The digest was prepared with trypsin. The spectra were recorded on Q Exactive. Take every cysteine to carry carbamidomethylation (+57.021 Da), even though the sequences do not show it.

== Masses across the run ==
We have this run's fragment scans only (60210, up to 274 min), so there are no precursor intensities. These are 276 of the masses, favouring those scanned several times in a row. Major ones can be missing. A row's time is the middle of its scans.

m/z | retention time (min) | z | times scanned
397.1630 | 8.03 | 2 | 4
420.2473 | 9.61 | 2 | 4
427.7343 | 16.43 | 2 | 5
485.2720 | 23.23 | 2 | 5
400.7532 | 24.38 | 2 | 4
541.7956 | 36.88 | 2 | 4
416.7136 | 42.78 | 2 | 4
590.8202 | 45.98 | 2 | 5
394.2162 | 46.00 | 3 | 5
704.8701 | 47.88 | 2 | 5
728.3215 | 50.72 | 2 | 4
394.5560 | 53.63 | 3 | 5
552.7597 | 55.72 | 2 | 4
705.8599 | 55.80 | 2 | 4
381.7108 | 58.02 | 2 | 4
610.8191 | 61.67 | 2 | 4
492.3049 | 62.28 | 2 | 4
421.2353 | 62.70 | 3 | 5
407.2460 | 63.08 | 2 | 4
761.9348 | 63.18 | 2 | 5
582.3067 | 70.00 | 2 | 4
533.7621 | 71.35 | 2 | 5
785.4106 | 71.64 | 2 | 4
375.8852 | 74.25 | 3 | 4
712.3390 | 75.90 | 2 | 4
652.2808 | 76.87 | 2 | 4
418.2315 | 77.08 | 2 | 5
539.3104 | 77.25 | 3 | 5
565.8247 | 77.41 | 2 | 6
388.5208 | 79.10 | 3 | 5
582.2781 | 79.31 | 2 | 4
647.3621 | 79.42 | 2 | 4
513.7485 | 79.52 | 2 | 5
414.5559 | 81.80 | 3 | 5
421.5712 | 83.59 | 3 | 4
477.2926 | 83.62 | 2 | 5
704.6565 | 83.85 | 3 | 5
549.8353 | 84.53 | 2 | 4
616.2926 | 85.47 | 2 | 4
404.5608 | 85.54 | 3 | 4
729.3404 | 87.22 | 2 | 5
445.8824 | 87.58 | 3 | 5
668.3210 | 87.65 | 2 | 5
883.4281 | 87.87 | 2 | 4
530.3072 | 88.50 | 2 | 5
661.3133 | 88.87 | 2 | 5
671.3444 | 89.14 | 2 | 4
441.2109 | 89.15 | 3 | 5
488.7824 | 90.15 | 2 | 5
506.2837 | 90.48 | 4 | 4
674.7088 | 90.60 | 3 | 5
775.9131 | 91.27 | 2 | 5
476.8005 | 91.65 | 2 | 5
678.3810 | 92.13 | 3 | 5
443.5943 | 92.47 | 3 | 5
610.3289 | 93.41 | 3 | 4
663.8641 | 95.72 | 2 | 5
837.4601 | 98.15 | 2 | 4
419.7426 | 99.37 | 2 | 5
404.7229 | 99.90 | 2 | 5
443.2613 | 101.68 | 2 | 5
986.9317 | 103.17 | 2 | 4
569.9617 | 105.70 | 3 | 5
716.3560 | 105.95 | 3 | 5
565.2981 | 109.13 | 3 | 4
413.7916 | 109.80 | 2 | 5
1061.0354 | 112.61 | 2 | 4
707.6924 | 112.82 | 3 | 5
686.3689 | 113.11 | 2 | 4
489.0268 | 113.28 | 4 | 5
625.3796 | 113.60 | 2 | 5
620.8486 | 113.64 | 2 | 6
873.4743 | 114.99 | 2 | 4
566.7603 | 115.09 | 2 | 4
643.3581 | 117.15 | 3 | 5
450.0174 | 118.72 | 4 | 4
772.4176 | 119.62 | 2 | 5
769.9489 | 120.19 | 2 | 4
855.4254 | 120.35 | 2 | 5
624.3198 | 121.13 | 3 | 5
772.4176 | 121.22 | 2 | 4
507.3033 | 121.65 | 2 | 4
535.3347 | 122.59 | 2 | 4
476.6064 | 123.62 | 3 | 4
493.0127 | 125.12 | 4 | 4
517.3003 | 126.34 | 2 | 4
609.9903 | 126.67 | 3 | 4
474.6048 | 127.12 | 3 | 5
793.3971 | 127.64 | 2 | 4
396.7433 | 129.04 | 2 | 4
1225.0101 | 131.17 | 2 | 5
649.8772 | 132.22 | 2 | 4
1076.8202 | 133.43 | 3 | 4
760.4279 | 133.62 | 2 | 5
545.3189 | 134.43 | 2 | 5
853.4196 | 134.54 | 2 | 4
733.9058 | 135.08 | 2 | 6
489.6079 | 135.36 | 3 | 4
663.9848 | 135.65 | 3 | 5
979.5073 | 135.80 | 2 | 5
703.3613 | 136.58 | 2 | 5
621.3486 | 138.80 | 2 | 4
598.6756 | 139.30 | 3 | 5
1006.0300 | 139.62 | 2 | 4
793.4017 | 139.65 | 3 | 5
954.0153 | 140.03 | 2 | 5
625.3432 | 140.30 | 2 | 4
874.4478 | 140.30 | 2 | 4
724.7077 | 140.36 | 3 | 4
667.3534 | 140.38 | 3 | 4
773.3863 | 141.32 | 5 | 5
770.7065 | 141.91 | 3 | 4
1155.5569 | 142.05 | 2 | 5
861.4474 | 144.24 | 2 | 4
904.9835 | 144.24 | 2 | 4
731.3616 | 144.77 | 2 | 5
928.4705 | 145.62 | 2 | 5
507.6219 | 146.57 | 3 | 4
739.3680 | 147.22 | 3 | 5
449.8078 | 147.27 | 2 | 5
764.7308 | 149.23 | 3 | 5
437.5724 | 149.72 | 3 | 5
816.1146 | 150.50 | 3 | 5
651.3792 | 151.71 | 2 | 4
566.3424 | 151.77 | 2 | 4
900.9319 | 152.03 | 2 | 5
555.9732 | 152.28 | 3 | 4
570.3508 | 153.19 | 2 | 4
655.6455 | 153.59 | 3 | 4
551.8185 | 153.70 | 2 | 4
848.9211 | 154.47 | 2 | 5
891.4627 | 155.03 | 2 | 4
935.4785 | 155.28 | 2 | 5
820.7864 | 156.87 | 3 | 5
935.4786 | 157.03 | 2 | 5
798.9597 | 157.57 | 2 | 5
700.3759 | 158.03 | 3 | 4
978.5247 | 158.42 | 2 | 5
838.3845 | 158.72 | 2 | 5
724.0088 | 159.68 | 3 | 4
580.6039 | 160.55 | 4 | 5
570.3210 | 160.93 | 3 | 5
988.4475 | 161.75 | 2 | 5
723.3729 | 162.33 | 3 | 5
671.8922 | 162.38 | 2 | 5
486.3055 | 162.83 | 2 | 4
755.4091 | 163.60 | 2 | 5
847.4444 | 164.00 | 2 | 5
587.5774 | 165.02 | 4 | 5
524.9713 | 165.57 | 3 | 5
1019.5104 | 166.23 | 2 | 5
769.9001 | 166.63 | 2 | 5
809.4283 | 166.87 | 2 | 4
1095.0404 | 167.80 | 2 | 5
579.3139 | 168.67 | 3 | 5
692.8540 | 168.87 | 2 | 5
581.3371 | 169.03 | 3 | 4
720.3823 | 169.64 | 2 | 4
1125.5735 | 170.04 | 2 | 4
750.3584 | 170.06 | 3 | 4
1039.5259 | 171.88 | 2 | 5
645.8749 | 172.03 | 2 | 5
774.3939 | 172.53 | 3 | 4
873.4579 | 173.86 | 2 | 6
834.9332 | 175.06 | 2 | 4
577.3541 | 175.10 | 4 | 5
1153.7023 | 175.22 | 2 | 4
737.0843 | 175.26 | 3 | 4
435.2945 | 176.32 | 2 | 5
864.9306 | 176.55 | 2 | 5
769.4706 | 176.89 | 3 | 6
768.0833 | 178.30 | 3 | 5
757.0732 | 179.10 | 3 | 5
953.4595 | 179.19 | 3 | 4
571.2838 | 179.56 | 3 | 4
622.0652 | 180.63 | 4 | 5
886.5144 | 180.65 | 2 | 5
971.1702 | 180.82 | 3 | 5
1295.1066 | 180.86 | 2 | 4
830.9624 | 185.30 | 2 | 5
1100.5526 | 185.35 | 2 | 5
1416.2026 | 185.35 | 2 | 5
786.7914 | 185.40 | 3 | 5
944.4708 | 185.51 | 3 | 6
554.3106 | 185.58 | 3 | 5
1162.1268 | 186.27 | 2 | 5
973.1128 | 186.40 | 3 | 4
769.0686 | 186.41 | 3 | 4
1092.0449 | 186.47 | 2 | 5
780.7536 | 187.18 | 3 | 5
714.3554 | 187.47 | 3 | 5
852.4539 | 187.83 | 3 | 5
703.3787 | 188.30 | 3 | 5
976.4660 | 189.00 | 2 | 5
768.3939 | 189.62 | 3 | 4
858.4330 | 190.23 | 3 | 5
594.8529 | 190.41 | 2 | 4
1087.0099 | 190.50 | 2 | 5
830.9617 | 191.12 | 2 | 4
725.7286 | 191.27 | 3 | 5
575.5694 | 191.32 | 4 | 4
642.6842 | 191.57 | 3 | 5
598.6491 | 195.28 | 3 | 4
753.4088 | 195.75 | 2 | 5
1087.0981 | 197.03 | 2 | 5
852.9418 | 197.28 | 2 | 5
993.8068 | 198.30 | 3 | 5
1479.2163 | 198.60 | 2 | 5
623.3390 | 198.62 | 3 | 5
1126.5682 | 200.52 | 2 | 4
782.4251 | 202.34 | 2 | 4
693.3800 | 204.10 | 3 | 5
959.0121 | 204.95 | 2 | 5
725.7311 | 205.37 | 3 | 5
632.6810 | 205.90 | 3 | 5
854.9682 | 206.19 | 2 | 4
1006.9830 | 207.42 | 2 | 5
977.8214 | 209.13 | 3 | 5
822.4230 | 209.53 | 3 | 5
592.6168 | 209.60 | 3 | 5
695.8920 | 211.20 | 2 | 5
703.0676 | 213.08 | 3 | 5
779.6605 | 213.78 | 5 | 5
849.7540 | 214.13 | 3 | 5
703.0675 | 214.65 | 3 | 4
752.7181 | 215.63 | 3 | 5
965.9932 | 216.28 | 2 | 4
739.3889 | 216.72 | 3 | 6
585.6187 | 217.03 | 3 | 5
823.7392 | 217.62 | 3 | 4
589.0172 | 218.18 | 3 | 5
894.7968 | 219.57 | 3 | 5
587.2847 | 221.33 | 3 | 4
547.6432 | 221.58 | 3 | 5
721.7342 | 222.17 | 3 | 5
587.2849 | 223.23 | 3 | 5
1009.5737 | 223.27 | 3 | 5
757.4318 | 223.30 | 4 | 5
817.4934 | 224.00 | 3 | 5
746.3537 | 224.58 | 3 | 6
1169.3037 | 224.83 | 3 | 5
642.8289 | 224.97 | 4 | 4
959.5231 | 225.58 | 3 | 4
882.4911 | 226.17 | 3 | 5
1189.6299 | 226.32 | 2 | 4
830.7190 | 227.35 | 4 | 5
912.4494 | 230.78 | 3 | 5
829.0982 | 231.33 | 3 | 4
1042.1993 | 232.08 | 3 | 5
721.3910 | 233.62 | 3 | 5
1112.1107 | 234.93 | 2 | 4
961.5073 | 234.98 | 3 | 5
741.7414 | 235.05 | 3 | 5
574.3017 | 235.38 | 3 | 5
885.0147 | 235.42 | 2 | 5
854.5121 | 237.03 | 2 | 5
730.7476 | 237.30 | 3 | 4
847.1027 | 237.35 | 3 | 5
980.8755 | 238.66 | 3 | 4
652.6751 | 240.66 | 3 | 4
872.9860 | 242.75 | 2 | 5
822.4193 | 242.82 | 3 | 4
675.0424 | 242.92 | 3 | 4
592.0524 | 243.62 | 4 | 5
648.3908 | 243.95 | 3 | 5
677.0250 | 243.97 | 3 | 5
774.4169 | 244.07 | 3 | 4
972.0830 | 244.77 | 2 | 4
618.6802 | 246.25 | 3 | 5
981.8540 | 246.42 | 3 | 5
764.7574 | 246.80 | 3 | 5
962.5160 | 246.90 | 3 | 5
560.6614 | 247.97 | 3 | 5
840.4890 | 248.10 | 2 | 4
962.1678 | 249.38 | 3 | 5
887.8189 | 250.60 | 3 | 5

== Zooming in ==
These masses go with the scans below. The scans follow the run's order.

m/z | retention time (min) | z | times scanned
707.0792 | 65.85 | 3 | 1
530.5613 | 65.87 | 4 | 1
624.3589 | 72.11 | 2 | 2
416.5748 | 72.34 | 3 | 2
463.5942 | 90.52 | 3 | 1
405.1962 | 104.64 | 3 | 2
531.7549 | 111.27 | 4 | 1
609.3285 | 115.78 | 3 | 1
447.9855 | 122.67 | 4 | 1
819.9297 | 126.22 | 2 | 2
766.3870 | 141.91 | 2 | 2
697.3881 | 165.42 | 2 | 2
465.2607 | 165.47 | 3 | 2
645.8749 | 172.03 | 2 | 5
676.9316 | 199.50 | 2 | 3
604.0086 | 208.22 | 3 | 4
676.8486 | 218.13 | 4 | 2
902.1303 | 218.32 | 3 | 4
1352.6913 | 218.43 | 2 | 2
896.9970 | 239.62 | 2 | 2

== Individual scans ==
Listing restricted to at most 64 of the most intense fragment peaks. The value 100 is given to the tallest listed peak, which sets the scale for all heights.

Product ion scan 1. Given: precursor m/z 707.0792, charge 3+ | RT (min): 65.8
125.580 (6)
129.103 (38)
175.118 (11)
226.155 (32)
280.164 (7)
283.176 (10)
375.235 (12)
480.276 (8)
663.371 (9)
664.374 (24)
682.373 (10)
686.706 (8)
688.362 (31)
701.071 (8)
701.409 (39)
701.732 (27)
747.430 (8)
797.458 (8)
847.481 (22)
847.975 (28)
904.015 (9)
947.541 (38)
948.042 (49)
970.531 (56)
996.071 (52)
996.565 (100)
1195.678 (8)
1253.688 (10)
Fragment ions: y1 +R at 175.118 | y3 +LS at 375.235 | y6 +PTD at 688.362 | y9 +PGK at 970.531 | y11 +PK at 1195.678 | y14^2 +IQG at 747.430 | y16^2 +TV at 847.481 | y18^2 +SI at 947.541 | y19^2 +P at 996.071 | b2 +KP at 226.155 | y13-NH3^2 at 682.373 | p-H2O^3 at 701.071 | p-NH3^3 at 701.409 | internal-GPK at 283.176 | y16^2+i at 847.975 | y18^2+i at 948.042 | y19^2+i at 996.565
Peptide: KPSITVIQGPKPGKPTDLSR - 0.99

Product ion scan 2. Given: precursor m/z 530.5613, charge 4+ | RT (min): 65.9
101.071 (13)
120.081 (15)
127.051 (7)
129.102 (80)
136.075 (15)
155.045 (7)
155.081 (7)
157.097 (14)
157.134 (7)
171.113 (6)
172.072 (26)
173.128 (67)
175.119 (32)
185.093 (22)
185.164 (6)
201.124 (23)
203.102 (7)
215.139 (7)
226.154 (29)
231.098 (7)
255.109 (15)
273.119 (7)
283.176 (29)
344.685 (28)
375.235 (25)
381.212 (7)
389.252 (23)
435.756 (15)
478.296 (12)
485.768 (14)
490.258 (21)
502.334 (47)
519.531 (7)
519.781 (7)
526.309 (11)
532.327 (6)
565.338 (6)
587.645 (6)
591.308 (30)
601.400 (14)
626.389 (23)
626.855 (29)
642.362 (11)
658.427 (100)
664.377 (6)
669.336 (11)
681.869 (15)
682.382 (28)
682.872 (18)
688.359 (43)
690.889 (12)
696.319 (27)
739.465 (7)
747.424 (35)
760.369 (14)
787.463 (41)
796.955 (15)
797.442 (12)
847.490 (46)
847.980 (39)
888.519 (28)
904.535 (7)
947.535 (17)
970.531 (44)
The same neutral mass as scan 1, at another charge and at about the same time. The peaks in common include that scan's b2, y1, y3, y6, y9, y14^2, y16^2 and y18^2.
Fragment ions: y1 +R at 175.119 | y3 +LS at 375.235 | y4 +D at 490.258 | y5 +T at 591.308 | y6 +P at 688.359 | y6^2 at 344.685 | y9 +PGK at 970.531 | y9^2 at 485.768 | y12^2 +GPK at 626.855 | y13^2 +Q at 690.889 | y14^2 +I at 747.424 | y15^2 +V at 796.955 | y16^2 +T at 847.490 | y18^2 +SI at 947.535 | y19^3 +P at 664.377 | b2 +KP at 226.154 | b3^2 +S at 157.097 | b6 +ITV at 626.389 | b7 +I at 739.465 | y13-H2O^2 at 681.869 | y13-NH3^2 at 682.382 | p-NH3^4 at 526.309 | internal-GPK at 283.176 | immonium Q at 101.071
Peptide: KPSITVIQGPKPGKPTDLSR - 0.99
Probably co-isolated: GNTEGVITLR (2+), giving b2 at 172.072 | b3 at 273.119 | y3 at 389.252 | y4 at 502.334 | y5 at 601.400 | y6 at 658.427 | y7 at 787.463 | y8 at 888.519

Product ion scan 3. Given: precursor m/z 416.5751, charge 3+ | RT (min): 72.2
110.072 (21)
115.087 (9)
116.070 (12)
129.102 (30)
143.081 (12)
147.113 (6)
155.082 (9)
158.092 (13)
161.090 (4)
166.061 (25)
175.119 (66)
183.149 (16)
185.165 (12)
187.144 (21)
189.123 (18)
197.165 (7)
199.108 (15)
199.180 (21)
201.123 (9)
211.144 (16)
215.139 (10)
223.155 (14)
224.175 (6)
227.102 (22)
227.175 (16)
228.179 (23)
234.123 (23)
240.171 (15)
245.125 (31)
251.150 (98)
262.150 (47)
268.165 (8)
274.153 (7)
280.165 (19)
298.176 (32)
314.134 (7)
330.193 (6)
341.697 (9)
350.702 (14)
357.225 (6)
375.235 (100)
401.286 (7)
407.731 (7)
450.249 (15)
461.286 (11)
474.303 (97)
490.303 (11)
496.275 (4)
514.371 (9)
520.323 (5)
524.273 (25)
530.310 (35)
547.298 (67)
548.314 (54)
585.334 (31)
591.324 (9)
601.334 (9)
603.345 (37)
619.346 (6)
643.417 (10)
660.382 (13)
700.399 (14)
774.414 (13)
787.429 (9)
Fragment ions: y1 +R at 175.119 | y2 +S at 262.150 | y3 +I at 375.235 | y4 +V at 474.303 | y5 +E at 603.345 | y6 +P at 700.399 | y6^2 at 350.702 | y7 +S at 787.429 | b2 +LH at 251.150 | b4 +PL at 461.286 | b5 +S at 548.314 | b7 +PE at 774.414 | y1-NH3 at 158.092 | y2-NH3 at 245.125 | y3-H2O at 357.225 | y5-H2O at 585.334 | y6-H2O^2 at 341.697 | b3-H2O at 330.193 | b5-H2O at 530.310 | a2 at 223.155 | a5 at 520.323 | internal-PL-CO at 183.149 | internal-PE-CO at 199.108 | internal-LS at 201.123 | internal-PL at 211.144 | internal-PE at 227.102 | internal-PLS-H2O at 280.165 | internal-PLS at 298.176 | internal-SPE at 314.134 | internal-PLSPE at 524.273 | immonium H at 110.072
Peptide: LHPLSPEVISR - 0.99

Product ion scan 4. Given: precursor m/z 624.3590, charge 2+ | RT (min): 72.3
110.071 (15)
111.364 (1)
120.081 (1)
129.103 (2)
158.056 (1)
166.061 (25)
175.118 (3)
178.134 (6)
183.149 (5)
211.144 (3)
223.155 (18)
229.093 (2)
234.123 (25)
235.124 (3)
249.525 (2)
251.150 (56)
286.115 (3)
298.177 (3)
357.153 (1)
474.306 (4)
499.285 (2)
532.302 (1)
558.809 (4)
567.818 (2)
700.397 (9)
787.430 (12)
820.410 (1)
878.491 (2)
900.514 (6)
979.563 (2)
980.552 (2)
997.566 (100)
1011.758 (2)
Same neutral mass as scan 3, at another charge and at about the same time. Shared peaks include scan 3's b2, y1, y4, y6 and y7.
Fragment ions: y1 +R at 175.118 | y4 +VIS at 474.306 | y6 +PE at 700.397 | y7 +S at 787.430 | y8 +L at 900.514 | y9 +P at 997.566 | y9^2 at 499.285 | y10^2 +H at 567.818 | b2 +LH at 251.150 | y9-H2O at 979.563 | y10-H2O^2 at 558.809 | a2 at 223.155 | internal-PL-CO at 183.149 | internal-PL at 211.144 | internal-PLS at 298.177 | immonium H at 110.071
Peptide: LHPLSPEVISR - 0.99

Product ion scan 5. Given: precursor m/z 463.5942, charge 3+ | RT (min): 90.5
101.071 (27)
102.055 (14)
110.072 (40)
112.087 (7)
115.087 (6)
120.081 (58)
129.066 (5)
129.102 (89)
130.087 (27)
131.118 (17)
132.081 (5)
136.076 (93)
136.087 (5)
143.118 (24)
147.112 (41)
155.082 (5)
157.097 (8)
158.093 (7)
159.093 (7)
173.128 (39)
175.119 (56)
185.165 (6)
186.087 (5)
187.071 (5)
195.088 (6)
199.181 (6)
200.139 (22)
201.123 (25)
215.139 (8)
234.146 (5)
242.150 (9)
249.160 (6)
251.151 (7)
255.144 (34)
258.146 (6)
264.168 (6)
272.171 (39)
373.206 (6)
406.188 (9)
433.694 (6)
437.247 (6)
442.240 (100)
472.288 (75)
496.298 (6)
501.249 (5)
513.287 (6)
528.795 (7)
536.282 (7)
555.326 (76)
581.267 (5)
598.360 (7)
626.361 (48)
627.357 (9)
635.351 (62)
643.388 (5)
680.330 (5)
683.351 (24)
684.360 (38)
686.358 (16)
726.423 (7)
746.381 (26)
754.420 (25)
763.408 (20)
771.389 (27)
Fragment ions: y1 +R at 175.119 | y2 +P at 272.171 | y4 +SL at 472.288 | y5 +Y at 635.351 | y6 +Q at 763.408 | b4 at 442.240 | b5 +I at 555.326 | b6 +A at 626.361 | b7 +Q at 754.420 | y1-NH3 at 158.093 | y2-NH3 at 255.144 | y6-NH3 at 746.381 | y6-H2O^2 at 373.206 | a7 at 726.423 | internal-SL-CO at 173.128 | internal-SL at 201.123 | immonium Q at 101.071 | immonium R-NH3 at 112.087 | immonium Y at 136.076
Peptide: ARVDIAQYSLPR - 0.95

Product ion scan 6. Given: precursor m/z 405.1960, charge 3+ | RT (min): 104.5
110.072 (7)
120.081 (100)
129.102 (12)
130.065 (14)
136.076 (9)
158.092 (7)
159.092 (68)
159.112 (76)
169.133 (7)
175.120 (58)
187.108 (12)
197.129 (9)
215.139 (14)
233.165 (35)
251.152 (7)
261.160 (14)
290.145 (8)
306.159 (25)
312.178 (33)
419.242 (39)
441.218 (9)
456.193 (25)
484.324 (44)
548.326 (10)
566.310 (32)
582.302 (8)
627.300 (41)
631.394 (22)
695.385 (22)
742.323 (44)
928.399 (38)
Fragment ions: y1 +R at 175.120 | y2 +H at 312.178 | y3 +E at 441.218 | y4 +W at 627.300 | y5 +D at 742.323 | y6 +W at 928.399 | b2 +VS at 187.108 | y1-NH3 at 158.092 | y6-NH3^2 at 456.193 | a2 at 159.112 | immonium H at 110.072 | immonium W at 159.092
Peptide: VSVWDWEHR - 0.99

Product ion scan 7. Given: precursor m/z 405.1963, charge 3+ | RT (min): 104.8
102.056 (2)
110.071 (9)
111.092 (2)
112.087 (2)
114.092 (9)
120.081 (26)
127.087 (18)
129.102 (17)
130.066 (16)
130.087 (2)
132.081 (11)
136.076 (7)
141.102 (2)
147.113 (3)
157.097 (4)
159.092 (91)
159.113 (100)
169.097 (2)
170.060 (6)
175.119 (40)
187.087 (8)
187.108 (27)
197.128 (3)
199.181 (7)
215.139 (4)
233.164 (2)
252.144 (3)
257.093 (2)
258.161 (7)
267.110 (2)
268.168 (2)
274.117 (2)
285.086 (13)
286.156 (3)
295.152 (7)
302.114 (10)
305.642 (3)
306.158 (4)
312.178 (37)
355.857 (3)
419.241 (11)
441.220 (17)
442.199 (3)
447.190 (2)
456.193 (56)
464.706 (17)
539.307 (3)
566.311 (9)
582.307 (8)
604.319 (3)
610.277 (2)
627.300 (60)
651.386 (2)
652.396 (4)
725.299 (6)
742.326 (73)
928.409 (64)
Same precursor as scan 6 and at about the same time. The peaks in common include that scan's b2, y1, y2, y3, y4, y5 and y6.
Fragment ions: y1 +R at 175.119 | y2 +H at 312.178 | y3 +E at 441.220 | y4 +W at 627.300 | y5 +D at 742.326 | y6 +W at 928.409 | y6^2 at 464.706 | b2 +VS at 187.108 | y2-NH3 at 295.152 | y4-NH3 at 610.277 | y4-NH3^2 at 305.642 | y5-NH3 at 725.299 | y6-NH3^2 at 456.193 | b2-H2O at 169.097 | b3-H2O at 268.168 | a2 at 159.113 | internal-VW-CO at 258.161 | internal-EH at 267.110 | internal-WD-CO at 274.117 | internal-VW at 286.156 | internal-WD at 302.114 | immonium E at 102.056 | immonium H at 110.071 | immonium R-NH3 at 112.087 | immonium W at 159.092
Peptide: VSVWDWEHR - 0.99

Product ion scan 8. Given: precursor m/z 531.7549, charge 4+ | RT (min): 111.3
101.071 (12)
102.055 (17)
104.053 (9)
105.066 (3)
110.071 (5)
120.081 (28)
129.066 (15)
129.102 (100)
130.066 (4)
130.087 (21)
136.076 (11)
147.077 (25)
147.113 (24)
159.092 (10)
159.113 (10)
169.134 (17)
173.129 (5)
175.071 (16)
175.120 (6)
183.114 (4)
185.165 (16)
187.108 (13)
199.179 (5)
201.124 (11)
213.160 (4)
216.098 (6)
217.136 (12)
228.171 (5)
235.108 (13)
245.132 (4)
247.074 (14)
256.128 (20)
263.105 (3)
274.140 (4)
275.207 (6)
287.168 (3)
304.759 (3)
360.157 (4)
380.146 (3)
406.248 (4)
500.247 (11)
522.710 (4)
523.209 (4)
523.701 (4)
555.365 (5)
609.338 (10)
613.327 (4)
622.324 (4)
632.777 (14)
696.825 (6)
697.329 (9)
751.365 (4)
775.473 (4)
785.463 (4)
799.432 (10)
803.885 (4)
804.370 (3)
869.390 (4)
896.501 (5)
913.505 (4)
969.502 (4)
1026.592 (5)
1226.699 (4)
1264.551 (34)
Fragment ions: y1 +K at 147.113 | y2 +K at 275.207 | y3 +M at 406.248 | y5 +TD at 622.324 | y6 +E at 751.365 | y10 at 1264.551 | y10^2 at 632.777 | y11^2 +K at 696.825 | y14^2 +MDV at 869.390 | b2 +SS at 175.071 | b3 +V at 274.140 | y1-H2O at 129.102 | y1-NH3 at 130.087 | b3-H2O at 256.128 | b5-H2O at 500.247 | a2 at 147.077 | internal-LMD at 360.157 | immonium E at 102.055 | immonium M at 104.053 | immonium W at 159.092 | y11^2+i at 697.329
Peptide: SSVLMDVKPWDDETDMKK - 0.99

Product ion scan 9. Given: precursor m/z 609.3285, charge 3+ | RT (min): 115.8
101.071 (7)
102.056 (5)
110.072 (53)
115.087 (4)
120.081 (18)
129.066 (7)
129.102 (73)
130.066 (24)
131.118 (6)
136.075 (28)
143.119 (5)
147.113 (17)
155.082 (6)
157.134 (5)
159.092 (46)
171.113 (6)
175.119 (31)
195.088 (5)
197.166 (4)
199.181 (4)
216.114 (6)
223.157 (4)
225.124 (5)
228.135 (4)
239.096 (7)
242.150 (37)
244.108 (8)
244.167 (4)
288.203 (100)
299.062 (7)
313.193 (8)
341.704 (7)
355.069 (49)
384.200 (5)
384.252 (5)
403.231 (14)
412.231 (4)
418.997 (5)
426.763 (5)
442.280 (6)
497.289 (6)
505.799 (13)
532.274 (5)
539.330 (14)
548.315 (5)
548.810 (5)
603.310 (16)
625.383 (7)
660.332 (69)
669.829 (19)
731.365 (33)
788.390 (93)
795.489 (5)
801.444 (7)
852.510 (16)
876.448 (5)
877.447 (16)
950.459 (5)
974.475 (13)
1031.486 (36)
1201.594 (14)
Fragment ions: none
Peptide: no reliable match

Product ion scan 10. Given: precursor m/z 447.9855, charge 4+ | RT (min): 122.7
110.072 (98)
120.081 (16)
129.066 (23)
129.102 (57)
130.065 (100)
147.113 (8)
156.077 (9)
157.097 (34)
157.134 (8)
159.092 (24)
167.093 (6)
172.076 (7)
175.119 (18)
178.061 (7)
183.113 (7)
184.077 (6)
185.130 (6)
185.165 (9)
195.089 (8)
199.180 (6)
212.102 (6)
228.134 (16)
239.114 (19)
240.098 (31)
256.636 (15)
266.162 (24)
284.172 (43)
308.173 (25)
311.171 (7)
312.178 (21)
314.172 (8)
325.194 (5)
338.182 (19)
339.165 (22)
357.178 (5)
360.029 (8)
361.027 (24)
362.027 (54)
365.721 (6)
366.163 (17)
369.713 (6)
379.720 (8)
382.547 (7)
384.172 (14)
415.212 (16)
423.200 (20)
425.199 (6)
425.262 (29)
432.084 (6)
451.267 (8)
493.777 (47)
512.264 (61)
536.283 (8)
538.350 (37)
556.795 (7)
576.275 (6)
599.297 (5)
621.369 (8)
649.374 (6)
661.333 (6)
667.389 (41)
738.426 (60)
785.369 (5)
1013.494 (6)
Fragment ions: y1 +K at 147.113 | y2 +H at 284.172 | y3 +M at 415.212 | y4 +P at 512.264 | y4^2 at 256.636 | y5 +S at 599.297 | y6 +W at 785.369 | y8 +LD at 1013.494 | y1-H2O at 129.102 | y2-H2O at 266.162 | b2-H2O at 239.114 | b2-NH3 at 240.098 | b3-H2O at 338.182 | b3-NH3 at 339.165 | b4-H2O at 451.267 | b6-H2O at 621.369 | b7-H2O^2 at 379.720 | b9-H2O^2 at 493.777 | internal-LGH at 308.173 | internal-GHLD at 423.200 | immonium H at 110.072 | immonium W at 159.092
Peptide: QQVLLGHLDWSPMHK - 0.99

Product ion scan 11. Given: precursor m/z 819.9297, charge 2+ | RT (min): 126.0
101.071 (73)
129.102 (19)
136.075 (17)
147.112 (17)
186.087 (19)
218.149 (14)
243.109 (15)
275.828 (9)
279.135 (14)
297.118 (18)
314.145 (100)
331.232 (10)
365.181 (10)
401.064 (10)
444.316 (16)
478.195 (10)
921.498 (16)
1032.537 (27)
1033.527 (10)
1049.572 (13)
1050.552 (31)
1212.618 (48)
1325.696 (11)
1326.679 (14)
Fragment ions: y1 +K at 147.112 | y2 +A at 218.149 | y3 +L at 331.232 | y4 +L at 444.316 | y8 at 921.498 | y10 +YQ at 1212.618 | y11 +L at 1325.696 | b2 +AN at 186.087 | b3 +Q at 314.145 | y1-H2O at 129.102 | y9-NH3 at 1032.537 | b3-NH3 at 297.118 | internal-NQ at 243.109 | immonium Q at 101.071 | immonium Y at 136.075
Peptide: ANQLYQNSEFLLAK - 0.99

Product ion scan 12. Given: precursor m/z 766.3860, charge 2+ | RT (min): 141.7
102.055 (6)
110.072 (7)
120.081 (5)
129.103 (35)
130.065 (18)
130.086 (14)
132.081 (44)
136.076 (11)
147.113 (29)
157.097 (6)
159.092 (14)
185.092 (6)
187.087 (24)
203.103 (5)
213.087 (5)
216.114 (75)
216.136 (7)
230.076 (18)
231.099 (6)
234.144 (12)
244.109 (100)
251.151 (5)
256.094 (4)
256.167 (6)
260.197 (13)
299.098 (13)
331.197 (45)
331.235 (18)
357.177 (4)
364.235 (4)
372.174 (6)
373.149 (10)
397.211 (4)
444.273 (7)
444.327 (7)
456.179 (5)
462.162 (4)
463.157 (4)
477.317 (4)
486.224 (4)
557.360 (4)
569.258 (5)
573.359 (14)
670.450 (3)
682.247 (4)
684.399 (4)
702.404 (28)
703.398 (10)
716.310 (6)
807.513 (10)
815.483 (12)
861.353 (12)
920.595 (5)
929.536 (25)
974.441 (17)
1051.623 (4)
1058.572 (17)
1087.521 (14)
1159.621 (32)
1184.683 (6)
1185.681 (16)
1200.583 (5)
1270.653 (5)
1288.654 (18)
Fragment ions: none
Peptide: no confident match

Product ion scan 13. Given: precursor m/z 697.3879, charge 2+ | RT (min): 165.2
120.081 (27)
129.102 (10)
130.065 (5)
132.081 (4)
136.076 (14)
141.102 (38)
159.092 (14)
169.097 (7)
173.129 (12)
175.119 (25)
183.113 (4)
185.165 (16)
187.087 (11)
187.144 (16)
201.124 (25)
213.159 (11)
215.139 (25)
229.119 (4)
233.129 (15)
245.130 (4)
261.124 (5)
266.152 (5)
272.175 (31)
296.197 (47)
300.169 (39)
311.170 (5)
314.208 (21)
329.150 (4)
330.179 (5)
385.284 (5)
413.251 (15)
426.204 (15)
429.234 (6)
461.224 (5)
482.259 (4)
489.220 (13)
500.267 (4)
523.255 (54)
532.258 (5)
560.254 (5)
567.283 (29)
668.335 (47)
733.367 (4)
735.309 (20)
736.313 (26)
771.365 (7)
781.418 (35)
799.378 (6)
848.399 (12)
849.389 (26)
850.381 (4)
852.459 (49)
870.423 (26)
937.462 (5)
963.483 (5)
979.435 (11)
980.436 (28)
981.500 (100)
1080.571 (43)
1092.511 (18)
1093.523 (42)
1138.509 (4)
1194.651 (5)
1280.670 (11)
Fragment ions: y1 +R at 175.119 | y5 at 567.283 | y6 +T at 668.335 | y7 +L at 781.418 | y8 +A at 852.459 | y9 +E at 981.500 | y10 +V at 1080.571 | y12 +SL at 1280.670 | b2 +IS at 201.124 | b3 +L at 314.208 | y3-NH3 at 330.179 | y9-H2O at 963.483 | b2-H2O at 183.113 | b3-H2O at 296.197 | a2 at 173.129 | internal-LV-CO at 185.165 | internal-LT-CO at 187.144 | internal-LV at 213.159 | internal-LT at 215.139 | internal-VE at 229.119 | internal-SLVE at 429.234 | immonium Y at 136.076
Peptide: ISLVEALTGYTAR - 0.99
Probably co-isolated: LWLMLGQMEDR (2+), giving b2 at 300.169 | b3 at 413.251 | y6 at 735.309 | y8 at 979.435 | y9 at 1092.511

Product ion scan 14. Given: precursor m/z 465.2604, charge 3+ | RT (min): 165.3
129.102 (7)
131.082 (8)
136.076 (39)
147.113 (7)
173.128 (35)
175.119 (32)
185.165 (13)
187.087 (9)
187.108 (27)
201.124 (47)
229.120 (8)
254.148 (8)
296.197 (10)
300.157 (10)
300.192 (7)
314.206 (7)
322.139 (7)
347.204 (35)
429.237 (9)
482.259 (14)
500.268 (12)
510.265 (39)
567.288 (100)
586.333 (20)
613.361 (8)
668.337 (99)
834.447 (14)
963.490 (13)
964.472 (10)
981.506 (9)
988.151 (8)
Same neutral mass as scan 13, at another charge and at about the same time. Shared peaks include scan 13's b2, b3, y1, y5, y6 and y9.
Fragment ions: y1 +R at 175.119 | y3 +TA at 347.204 | y4 +Y at 510.265 | y5 +G at 567.288 | y6 +T at 668.337 | y9 +EAL at 981.506 | b2 +IS at 201.124 | b3 +L at 314.206 | b6 +VEA at 613.361 | y8-H2O at 834.447 | y9-H2O at 963.490 | y9-NH3 at 964.472 | b3-H2O at 296.197 | a2 at 173.128 | internal-VE at 229.120 | internal-VEA at 300.157 | internal-SLV at 300.192 | internal-TGY at 322.139 | internal-SLVE at 429.237 | immonium Y at 136.076
Peptide: ISLVEALTGYTAR - 0.99

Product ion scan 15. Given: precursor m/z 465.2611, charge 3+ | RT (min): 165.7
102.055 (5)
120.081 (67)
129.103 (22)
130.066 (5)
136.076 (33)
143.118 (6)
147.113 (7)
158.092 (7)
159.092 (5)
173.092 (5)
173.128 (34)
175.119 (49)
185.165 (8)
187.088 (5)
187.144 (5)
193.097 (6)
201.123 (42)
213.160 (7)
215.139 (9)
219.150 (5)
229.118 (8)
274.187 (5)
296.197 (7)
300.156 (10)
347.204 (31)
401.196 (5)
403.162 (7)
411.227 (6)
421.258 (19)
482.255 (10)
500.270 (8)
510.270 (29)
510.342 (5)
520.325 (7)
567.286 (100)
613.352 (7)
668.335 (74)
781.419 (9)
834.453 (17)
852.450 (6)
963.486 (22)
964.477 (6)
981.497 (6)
The same neutral mass as scan 13, at another charge and at about the same time. Recurring here: that scan's b2, y1, y5, y6, y7, y8 and y9.
Fragment ions: y1 +R at 175.119 | y3 +TA at 347.204 | y4 +Y at 510.270 | y5 +G at 567.286 | y6 +T at 668.335 | y7 +L at 781.419 | y8 +A at 852.450 | y9 +E at 981.497 | b2 +IS at 201.123 | b6 at 613.352 | y1-NH3 at 158.092 | y8-H2O at 834.453 | y9-H2O at 963.486 | y9-NH3 at 964.477 | y9-H2O^2 at 482.255 | b3-H2O at 296.197 | a2 at 173.128 | internal-TA at 173.092 | internal-LV-CO at 185.165 | internal-LT-CO at 187.144 | internal-LV at 213.160 | internal-LT at 215.139 | internal-VE at 229.118 | internal-VEA at 300.156 | immonium E at 102.055 | immonium Y at 136.076
Peptide: ISLVEALTGYTAR - 0.99

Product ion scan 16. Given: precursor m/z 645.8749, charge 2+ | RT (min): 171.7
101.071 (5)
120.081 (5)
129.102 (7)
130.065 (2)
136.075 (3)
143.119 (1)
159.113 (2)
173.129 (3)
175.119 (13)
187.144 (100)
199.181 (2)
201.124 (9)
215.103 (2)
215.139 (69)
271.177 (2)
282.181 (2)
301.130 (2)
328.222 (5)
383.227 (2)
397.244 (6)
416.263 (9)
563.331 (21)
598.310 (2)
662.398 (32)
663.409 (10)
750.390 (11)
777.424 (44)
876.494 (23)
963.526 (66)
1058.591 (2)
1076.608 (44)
Fragment ions: y1 +R at 175.119 | y4 +GAI at 416.263 | y5 +F at 563.331 | y6 +V at 662.398 | y7 +D at 777.424 | y8 +V at 876.494 | y9 +S at 963.526 | y10 +L at 1076.608 | b2 +TL at 215.139 | b3 +L at 328.222 | y2-NH3 at 271.177 | y10-H2O at 1058.591 | b4-H2O at 397.244 | a2 at 187.144 | internal-LS-CO at 173.129 | internal-LS at 201.124 | internal-VD at 215.103 | immonium F at 120.081
Peptide: TLLSVDVFGAIR - 0.99

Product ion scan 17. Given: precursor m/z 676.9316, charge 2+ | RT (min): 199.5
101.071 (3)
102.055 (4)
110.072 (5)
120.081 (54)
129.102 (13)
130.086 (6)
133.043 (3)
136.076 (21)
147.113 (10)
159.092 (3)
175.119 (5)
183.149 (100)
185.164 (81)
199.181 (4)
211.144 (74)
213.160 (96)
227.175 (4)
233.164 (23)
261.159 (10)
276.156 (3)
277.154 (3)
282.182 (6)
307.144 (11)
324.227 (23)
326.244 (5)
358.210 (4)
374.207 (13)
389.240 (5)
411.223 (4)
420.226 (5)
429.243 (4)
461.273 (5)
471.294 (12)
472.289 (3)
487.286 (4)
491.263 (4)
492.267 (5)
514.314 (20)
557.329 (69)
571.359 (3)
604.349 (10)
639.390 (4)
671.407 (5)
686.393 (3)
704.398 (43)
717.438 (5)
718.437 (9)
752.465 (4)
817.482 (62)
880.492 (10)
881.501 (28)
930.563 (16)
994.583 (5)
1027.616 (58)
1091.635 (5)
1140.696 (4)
Fragment ions: y1 +K at 147.113 | y2 +E at 276.156 | y3 +L at 389.240 | y5 +PA at 557.329 | y6 +F at 704.398 | y7 +I at 817.482 | y8 +I at 930.563 | y9 +P at 1027.616 | y9^2 at 514.314 | y10 +L at 1140.696 | b2 +VI at 213.160 | b3 +L at 326.244 | y1-H2O at 129.102 | y1-NH3 at 130.086 | y6-H2O at 686.393 | a2 at 185.164 | internal-LP-CO at 183.149 | internal-IL-CO at 199.181 | internal-LP at 211.144 | internal-IL at 227.175 | internal-IF-CO at 233.164 | internal-IF at 261.159 | internal-PAL at 282.182 | internal-ILP at 324.227 | internal-IFP at 358.210 | internal-PALE at 411.223 | internal-PIIF at 471.294 | internal-PIIFPA at 639.390 | immonium E at 102.055 | immonium F at 120.081
Peptide: VILPIIFPALEK - 0.99

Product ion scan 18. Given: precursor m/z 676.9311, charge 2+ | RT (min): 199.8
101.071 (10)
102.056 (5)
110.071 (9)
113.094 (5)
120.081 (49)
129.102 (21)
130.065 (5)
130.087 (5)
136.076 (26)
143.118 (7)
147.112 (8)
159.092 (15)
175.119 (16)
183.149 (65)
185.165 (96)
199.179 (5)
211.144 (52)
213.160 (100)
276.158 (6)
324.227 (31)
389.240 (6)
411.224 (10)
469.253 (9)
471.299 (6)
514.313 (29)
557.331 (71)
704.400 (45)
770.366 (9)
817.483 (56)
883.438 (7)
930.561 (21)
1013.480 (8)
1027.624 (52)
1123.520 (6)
Same precursor as scan 17 and at about the same time. Shared peaks include that scan's y2, y3, y5, y6, y7, y8, y9 and y9^2.
Fragment ions: y1 +K at 147.112 | y2 +E at 276.158 | y3 +L at 389.240 | y5 +PA at 557.331 | y6 +F at 704.400 | y7 +I at 817.483 | y8 +I at 930.561 | y9 +P at 1027.624 | y9^2 at 514.313 | b2 +VI at 213.160 | y1-H2O at 129.102 | y1-NH3 at 130.087 | a2 at 185.165 | internal-LP-CO at 183.149 | internal-LP at 211.144 | internal-ILP at 324.227 | internal-PALE at 411.224 | internal-PIIF at 471.299 | immonium E at 102.056 | immonium F at 120.081
Peptide: VILPIIFPALEK - 0.99

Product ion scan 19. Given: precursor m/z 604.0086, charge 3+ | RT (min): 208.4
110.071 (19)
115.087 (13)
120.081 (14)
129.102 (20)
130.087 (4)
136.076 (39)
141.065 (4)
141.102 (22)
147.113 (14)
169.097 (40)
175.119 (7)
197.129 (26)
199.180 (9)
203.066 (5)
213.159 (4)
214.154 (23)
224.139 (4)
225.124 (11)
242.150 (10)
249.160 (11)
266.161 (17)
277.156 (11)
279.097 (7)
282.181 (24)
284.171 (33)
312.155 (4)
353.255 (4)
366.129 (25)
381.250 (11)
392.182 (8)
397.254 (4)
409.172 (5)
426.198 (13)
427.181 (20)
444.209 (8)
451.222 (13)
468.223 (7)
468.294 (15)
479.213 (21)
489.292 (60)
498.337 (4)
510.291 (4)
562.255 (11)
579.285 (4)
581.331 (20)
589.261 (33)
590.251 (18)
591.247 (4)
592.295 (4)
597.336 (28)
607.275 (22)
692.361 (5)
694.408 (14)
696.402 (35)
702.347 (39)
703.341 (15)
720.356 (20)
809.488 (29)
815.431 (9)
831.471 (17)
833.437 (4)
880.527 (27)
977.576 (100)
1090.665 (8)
Fragment ions: y1 +K at 147.113 | y2 +H at 284.171 | y3 +L at 397.254 | y4 +A at 468.294 | y5 +E at 597.336 | y6 +V at 696.402 | y7 +L at 809.488 | y8 +A at 880.527 | y9 +P at 977.576 | y9^2 at 489.292 | y10 +I at 1090.665 | b2 +QL at 242.150 | b4 +SD at 444.209 | b5 +Y at 607.275 | b6 +I at 720.356 | b7 +I at 833.437 | y1-H2O at 129.102 | y1-NH3 at 130.087 | y2-H2O at 266.161 | b2-H2O at 224.139 | b2-NH3 at 225.124 | b3-NH3 at 312.155 | b4-H2O at 426.198 | b4-NH3 at 427.181 | b5-H2O at 589.261 | b5-NH3 at 590.251 | b6-H2O at 702.347 | b7-H2O at 815.431 | a2 at 214.154 | a6 at 692.361 | internal-PA-CO at 141.102 | internal-PA at 169.097 | internal-SD at 203.066 | internal-LV at 213.159 | internal-YI-CO at 249.160 | internal-YI at 277.156 | internal-DY at 279.097 | internal-IPA at 282.181 | internal-SDY at 366.129 | internal-PALV at 381.250 | internal-DYI at 392.182 | internal-LSDY at 479.213 | internal-PALVE at 510.291 | internal-PALVEA at 581.331 | immonium H at 110.071 | immonium Y at 136.076
Peptide: QLSDYIIPALVEALHK - 0.99

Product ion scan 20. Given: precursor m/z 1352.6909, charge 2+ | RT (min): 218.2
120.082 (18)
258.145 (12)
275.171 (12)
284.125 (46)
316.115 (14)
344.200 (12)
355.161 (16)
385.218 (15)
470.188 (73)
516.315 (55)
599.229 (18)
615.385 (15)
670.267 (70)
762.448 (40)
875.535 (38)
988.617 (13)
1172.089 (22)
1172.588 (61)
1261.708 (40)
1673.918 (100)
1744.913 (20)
Fragment ions: y2 +QK at 275.171 | y4 +LQ at 516.315 | y5 +V at 615.385 | y6 +F at 762.448 | y7 +I at 875.535 | y8 +I at 988.617 | y11 +TGD at 1261.708 | y15 at 1673.918 | y22^2 at 1172.089 | y2-NH3 at 258.145 | y3-H2O at 385.218 | b3-H2O at 344.200 | internal-PGE at 284.125 | internal-EAD at 316.115 | internal-PGEA at 355.161 | internal-PGEAD at 470.188 | internal-PGEADE at 599.229 | immonium F at 120.082
Peptide: ITFPGEADEAPDTVTGDIIFVLQQK - 0.90

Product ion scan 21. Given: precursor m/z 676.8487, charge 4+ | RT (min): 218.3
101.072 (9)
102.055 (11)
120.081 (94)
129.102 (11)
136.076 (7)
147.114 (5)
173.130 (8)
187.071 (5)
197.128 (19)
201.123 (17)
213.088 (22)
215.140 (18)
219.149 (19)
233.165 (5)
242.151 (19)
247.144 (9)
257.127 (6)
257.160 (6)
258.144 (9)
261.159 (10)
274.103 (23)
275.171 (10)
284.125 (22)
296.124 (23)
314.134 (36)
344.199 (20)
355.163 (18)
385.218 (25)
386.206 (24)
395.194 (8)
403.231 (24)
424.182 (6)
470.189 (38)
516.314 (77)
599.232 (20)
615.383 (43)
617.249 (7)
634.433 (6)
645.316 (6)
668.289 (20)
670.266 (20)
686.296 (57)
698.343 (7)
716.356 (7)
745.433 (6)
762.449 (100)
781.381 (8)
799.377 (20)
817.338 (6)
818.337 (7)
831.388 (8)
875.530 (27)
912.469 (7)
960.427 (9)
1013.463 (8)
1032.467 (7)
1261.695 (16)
Same neutral mass as scan 20, in a different charge state and at about the same time. The peaks in common include that scan's y2, y4, y5, y6, y7 and y11.
Fragment ions: y1 +K at 147.114 | y2 +Q at 275.171 | y3 +Q at 403.231 | y4 +L at 516.314 | y5 +V at 615.383 | y6 +F at 762.449 | y7 +I at 875.530 | y11 at 1261.695 | b2 +IT at 215.140 | b6 at 645.316 | b7 +A at 716.356 | b8 +D at 831.388 | b9 +E at 960.427 | y1-H2O at 129.102 | y2-H2O at 257.160 | y2-NH3 at 258.144 | y3-H2O at 385.218 | y3-NH3 at 386.206 | y6-NH3 at 745.433 | b2-H2O at 197.128 | b3-H2O at 344.199 | b7-H2O at 698.343 | b10-H2O at 1013.463 | internal-TV-CO at 173.130 | internal-GE at 187.071 | internal-TV at 201.123 | internal-PD at 213.088 | internal-FV-CO at 219.149 | internal-IF-CO at 233.165 | internal-LQ at 242.151 | internal-FV at 247.144 | internal-IF at 261.159 | internal-TGD at 274.103 | internal-PGE at 284.125 | internal-PDT-H2O at 296.124 | internal-PDT at 314.134 | internal-PGEA at 355.163 | internal-PGEAD at 470.189 | internal-PGEADE at 599.232 | immonium Q at 101.072 | immonium E at 102.055 | immonium F at 120.081
Peptide: ITFPGEADEAPDTVTGDIIFVLQQK - 0.99

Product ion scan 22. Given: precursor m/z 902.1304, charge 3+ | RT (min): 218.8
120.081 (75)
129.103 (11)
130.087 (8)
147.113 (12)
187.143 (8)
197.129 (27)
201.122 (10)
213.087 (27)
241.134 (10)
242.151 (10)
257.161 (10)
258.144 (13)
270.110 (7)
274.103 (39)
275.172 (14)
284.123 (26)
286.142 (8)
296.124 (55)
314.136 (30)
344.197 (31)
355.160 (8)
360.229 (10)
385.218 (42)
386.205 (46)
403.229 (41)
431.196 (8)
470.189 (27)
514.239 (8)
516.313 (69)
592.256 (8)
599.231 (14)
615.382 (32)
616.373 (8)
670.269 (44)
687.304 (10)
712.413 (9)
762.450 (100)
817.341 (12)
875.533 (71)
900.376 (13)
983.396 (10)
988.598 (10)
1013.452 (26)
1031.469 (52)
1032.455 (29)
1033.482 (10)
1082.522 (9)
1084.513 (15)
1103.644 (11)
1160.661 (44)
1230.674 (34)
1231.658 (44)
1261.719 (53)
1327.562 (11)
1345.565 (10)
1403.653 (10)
Same neutral mass as scan 20, at another charge. The peaks in common include scan 20's y2, y4, y5, y6, y7 and y11.
Fragment ions: y1 +K at 147.113 | y2 +Q at 275.172 | y3 +Q at 403.229 | y4 +L at 516.313 | y5 +V at 615.382 | y6 +F at 762.450 | y7 +I at 875.533 | y9 +DI at 1103.644 | y10 +G at 1160.661 | y11 +T at 1261.719 | b10 at 1031.469 | y1-H2O at 129.103 | y1-NH3 at 130.087 | y2-H2O at 257.161 | y2-NH3 at 258.144 | y3-H2O at 385.218 | y3-NH3 at 386.205 | b2-H2O at 197.129 | b3-H2O at 344.197 | b10-H2O at 1013.452 | a2 at 187.143 | internal-TV at 201.122 | internal-PD at 213.087 | internal-LQ at 242.151 | internal-TGD at 274.103 | internal-PGE at 284.123 | internal-PDT-H2O at 296.124 | internal-PDT at 314.136 | internal-PGEA at 355.160 | internal-IFV at 360.229 | internal-PGEAD at 470.189 | internal-PGEADE at 599.231 | immonium F at 120.081
Peptide: ITFPGEADEAPDTVTGDIIFVLQQK - 0.90

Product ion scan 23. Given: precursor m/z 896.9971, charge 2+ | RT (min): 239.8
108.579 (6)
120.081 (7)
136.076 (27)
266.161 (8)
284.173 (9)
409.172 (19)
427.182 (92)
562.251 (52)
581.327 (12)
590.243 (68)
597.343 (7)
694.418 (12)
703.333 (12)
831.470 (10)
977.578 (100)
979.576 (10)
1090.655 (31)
Against scan 19, the neutral mass is about 17.02 Da lighter. Recurring here: that scan's y2, y5, y9 and y10. Moved by the same mass: that scan's b4 to 427.182, b5 to 590.243, b6 to 703.333.
Fragment ions: y2 +HK at 284.173 | y5 +EAL at 597.343 | y9 at 977.578 | y10 +I at 1090.655 | b4 at 427.182 | b5 +Y at 590.243 | b6 +I at 703.333 | y2-H2O at 266.161 | b4-H2O at 409.172 | a5 at 562.251 | internal-PALVEA at 581.327 | immonium Y at 136.076
Peptide: (-17.03)-QLSDYIIPALVEALHK - 0.90

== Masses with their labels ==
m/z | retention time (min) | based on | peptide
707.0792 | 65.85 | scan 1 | KPSITVIQGPKPGKPTDLSR
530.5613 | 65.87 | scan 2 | KPSITVIQGPKPGKPTDLSR
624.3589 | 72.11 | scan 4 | LHPLSPEVISR
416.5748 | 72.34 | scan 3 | LHPLSPEVISR
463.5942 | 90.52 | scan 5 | ARVDIAQYSLPR
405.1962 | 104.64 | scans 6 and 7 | VSVWDWEHR
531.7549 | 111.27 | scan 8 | SSVLMDVKPWDDETDMKK
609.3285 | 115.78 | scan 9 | unassigned
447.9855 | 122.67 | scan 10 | QQVLLGHLDWSPMHK
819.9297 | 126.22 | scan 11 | ANQLYQNSEFLLAK
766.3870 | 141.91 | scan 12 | unassigned
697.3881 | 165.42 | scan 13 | ISLVEALTGYTAR
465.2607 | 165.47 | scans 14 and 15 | ISLVEALTGYTAR
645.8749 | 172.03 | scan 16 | TLLSVDVFGAIR
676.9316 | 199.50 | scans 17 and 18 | VILPIIFPALEK
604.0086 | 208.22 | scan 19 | QLSDYIIPALVEALHK
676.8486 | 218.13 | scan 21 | ITFPGEADEAPDTVTGDIIFVLQQK
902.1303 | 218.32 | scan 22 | ITFPGEADEAPDTVTGDIIFVLQQK
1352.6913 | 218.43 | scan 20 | ITFPGEADEAPDTVTGDIIFVLQQK
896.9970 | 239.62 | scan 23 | (-17.03)-QLSDYIIPALVEALHK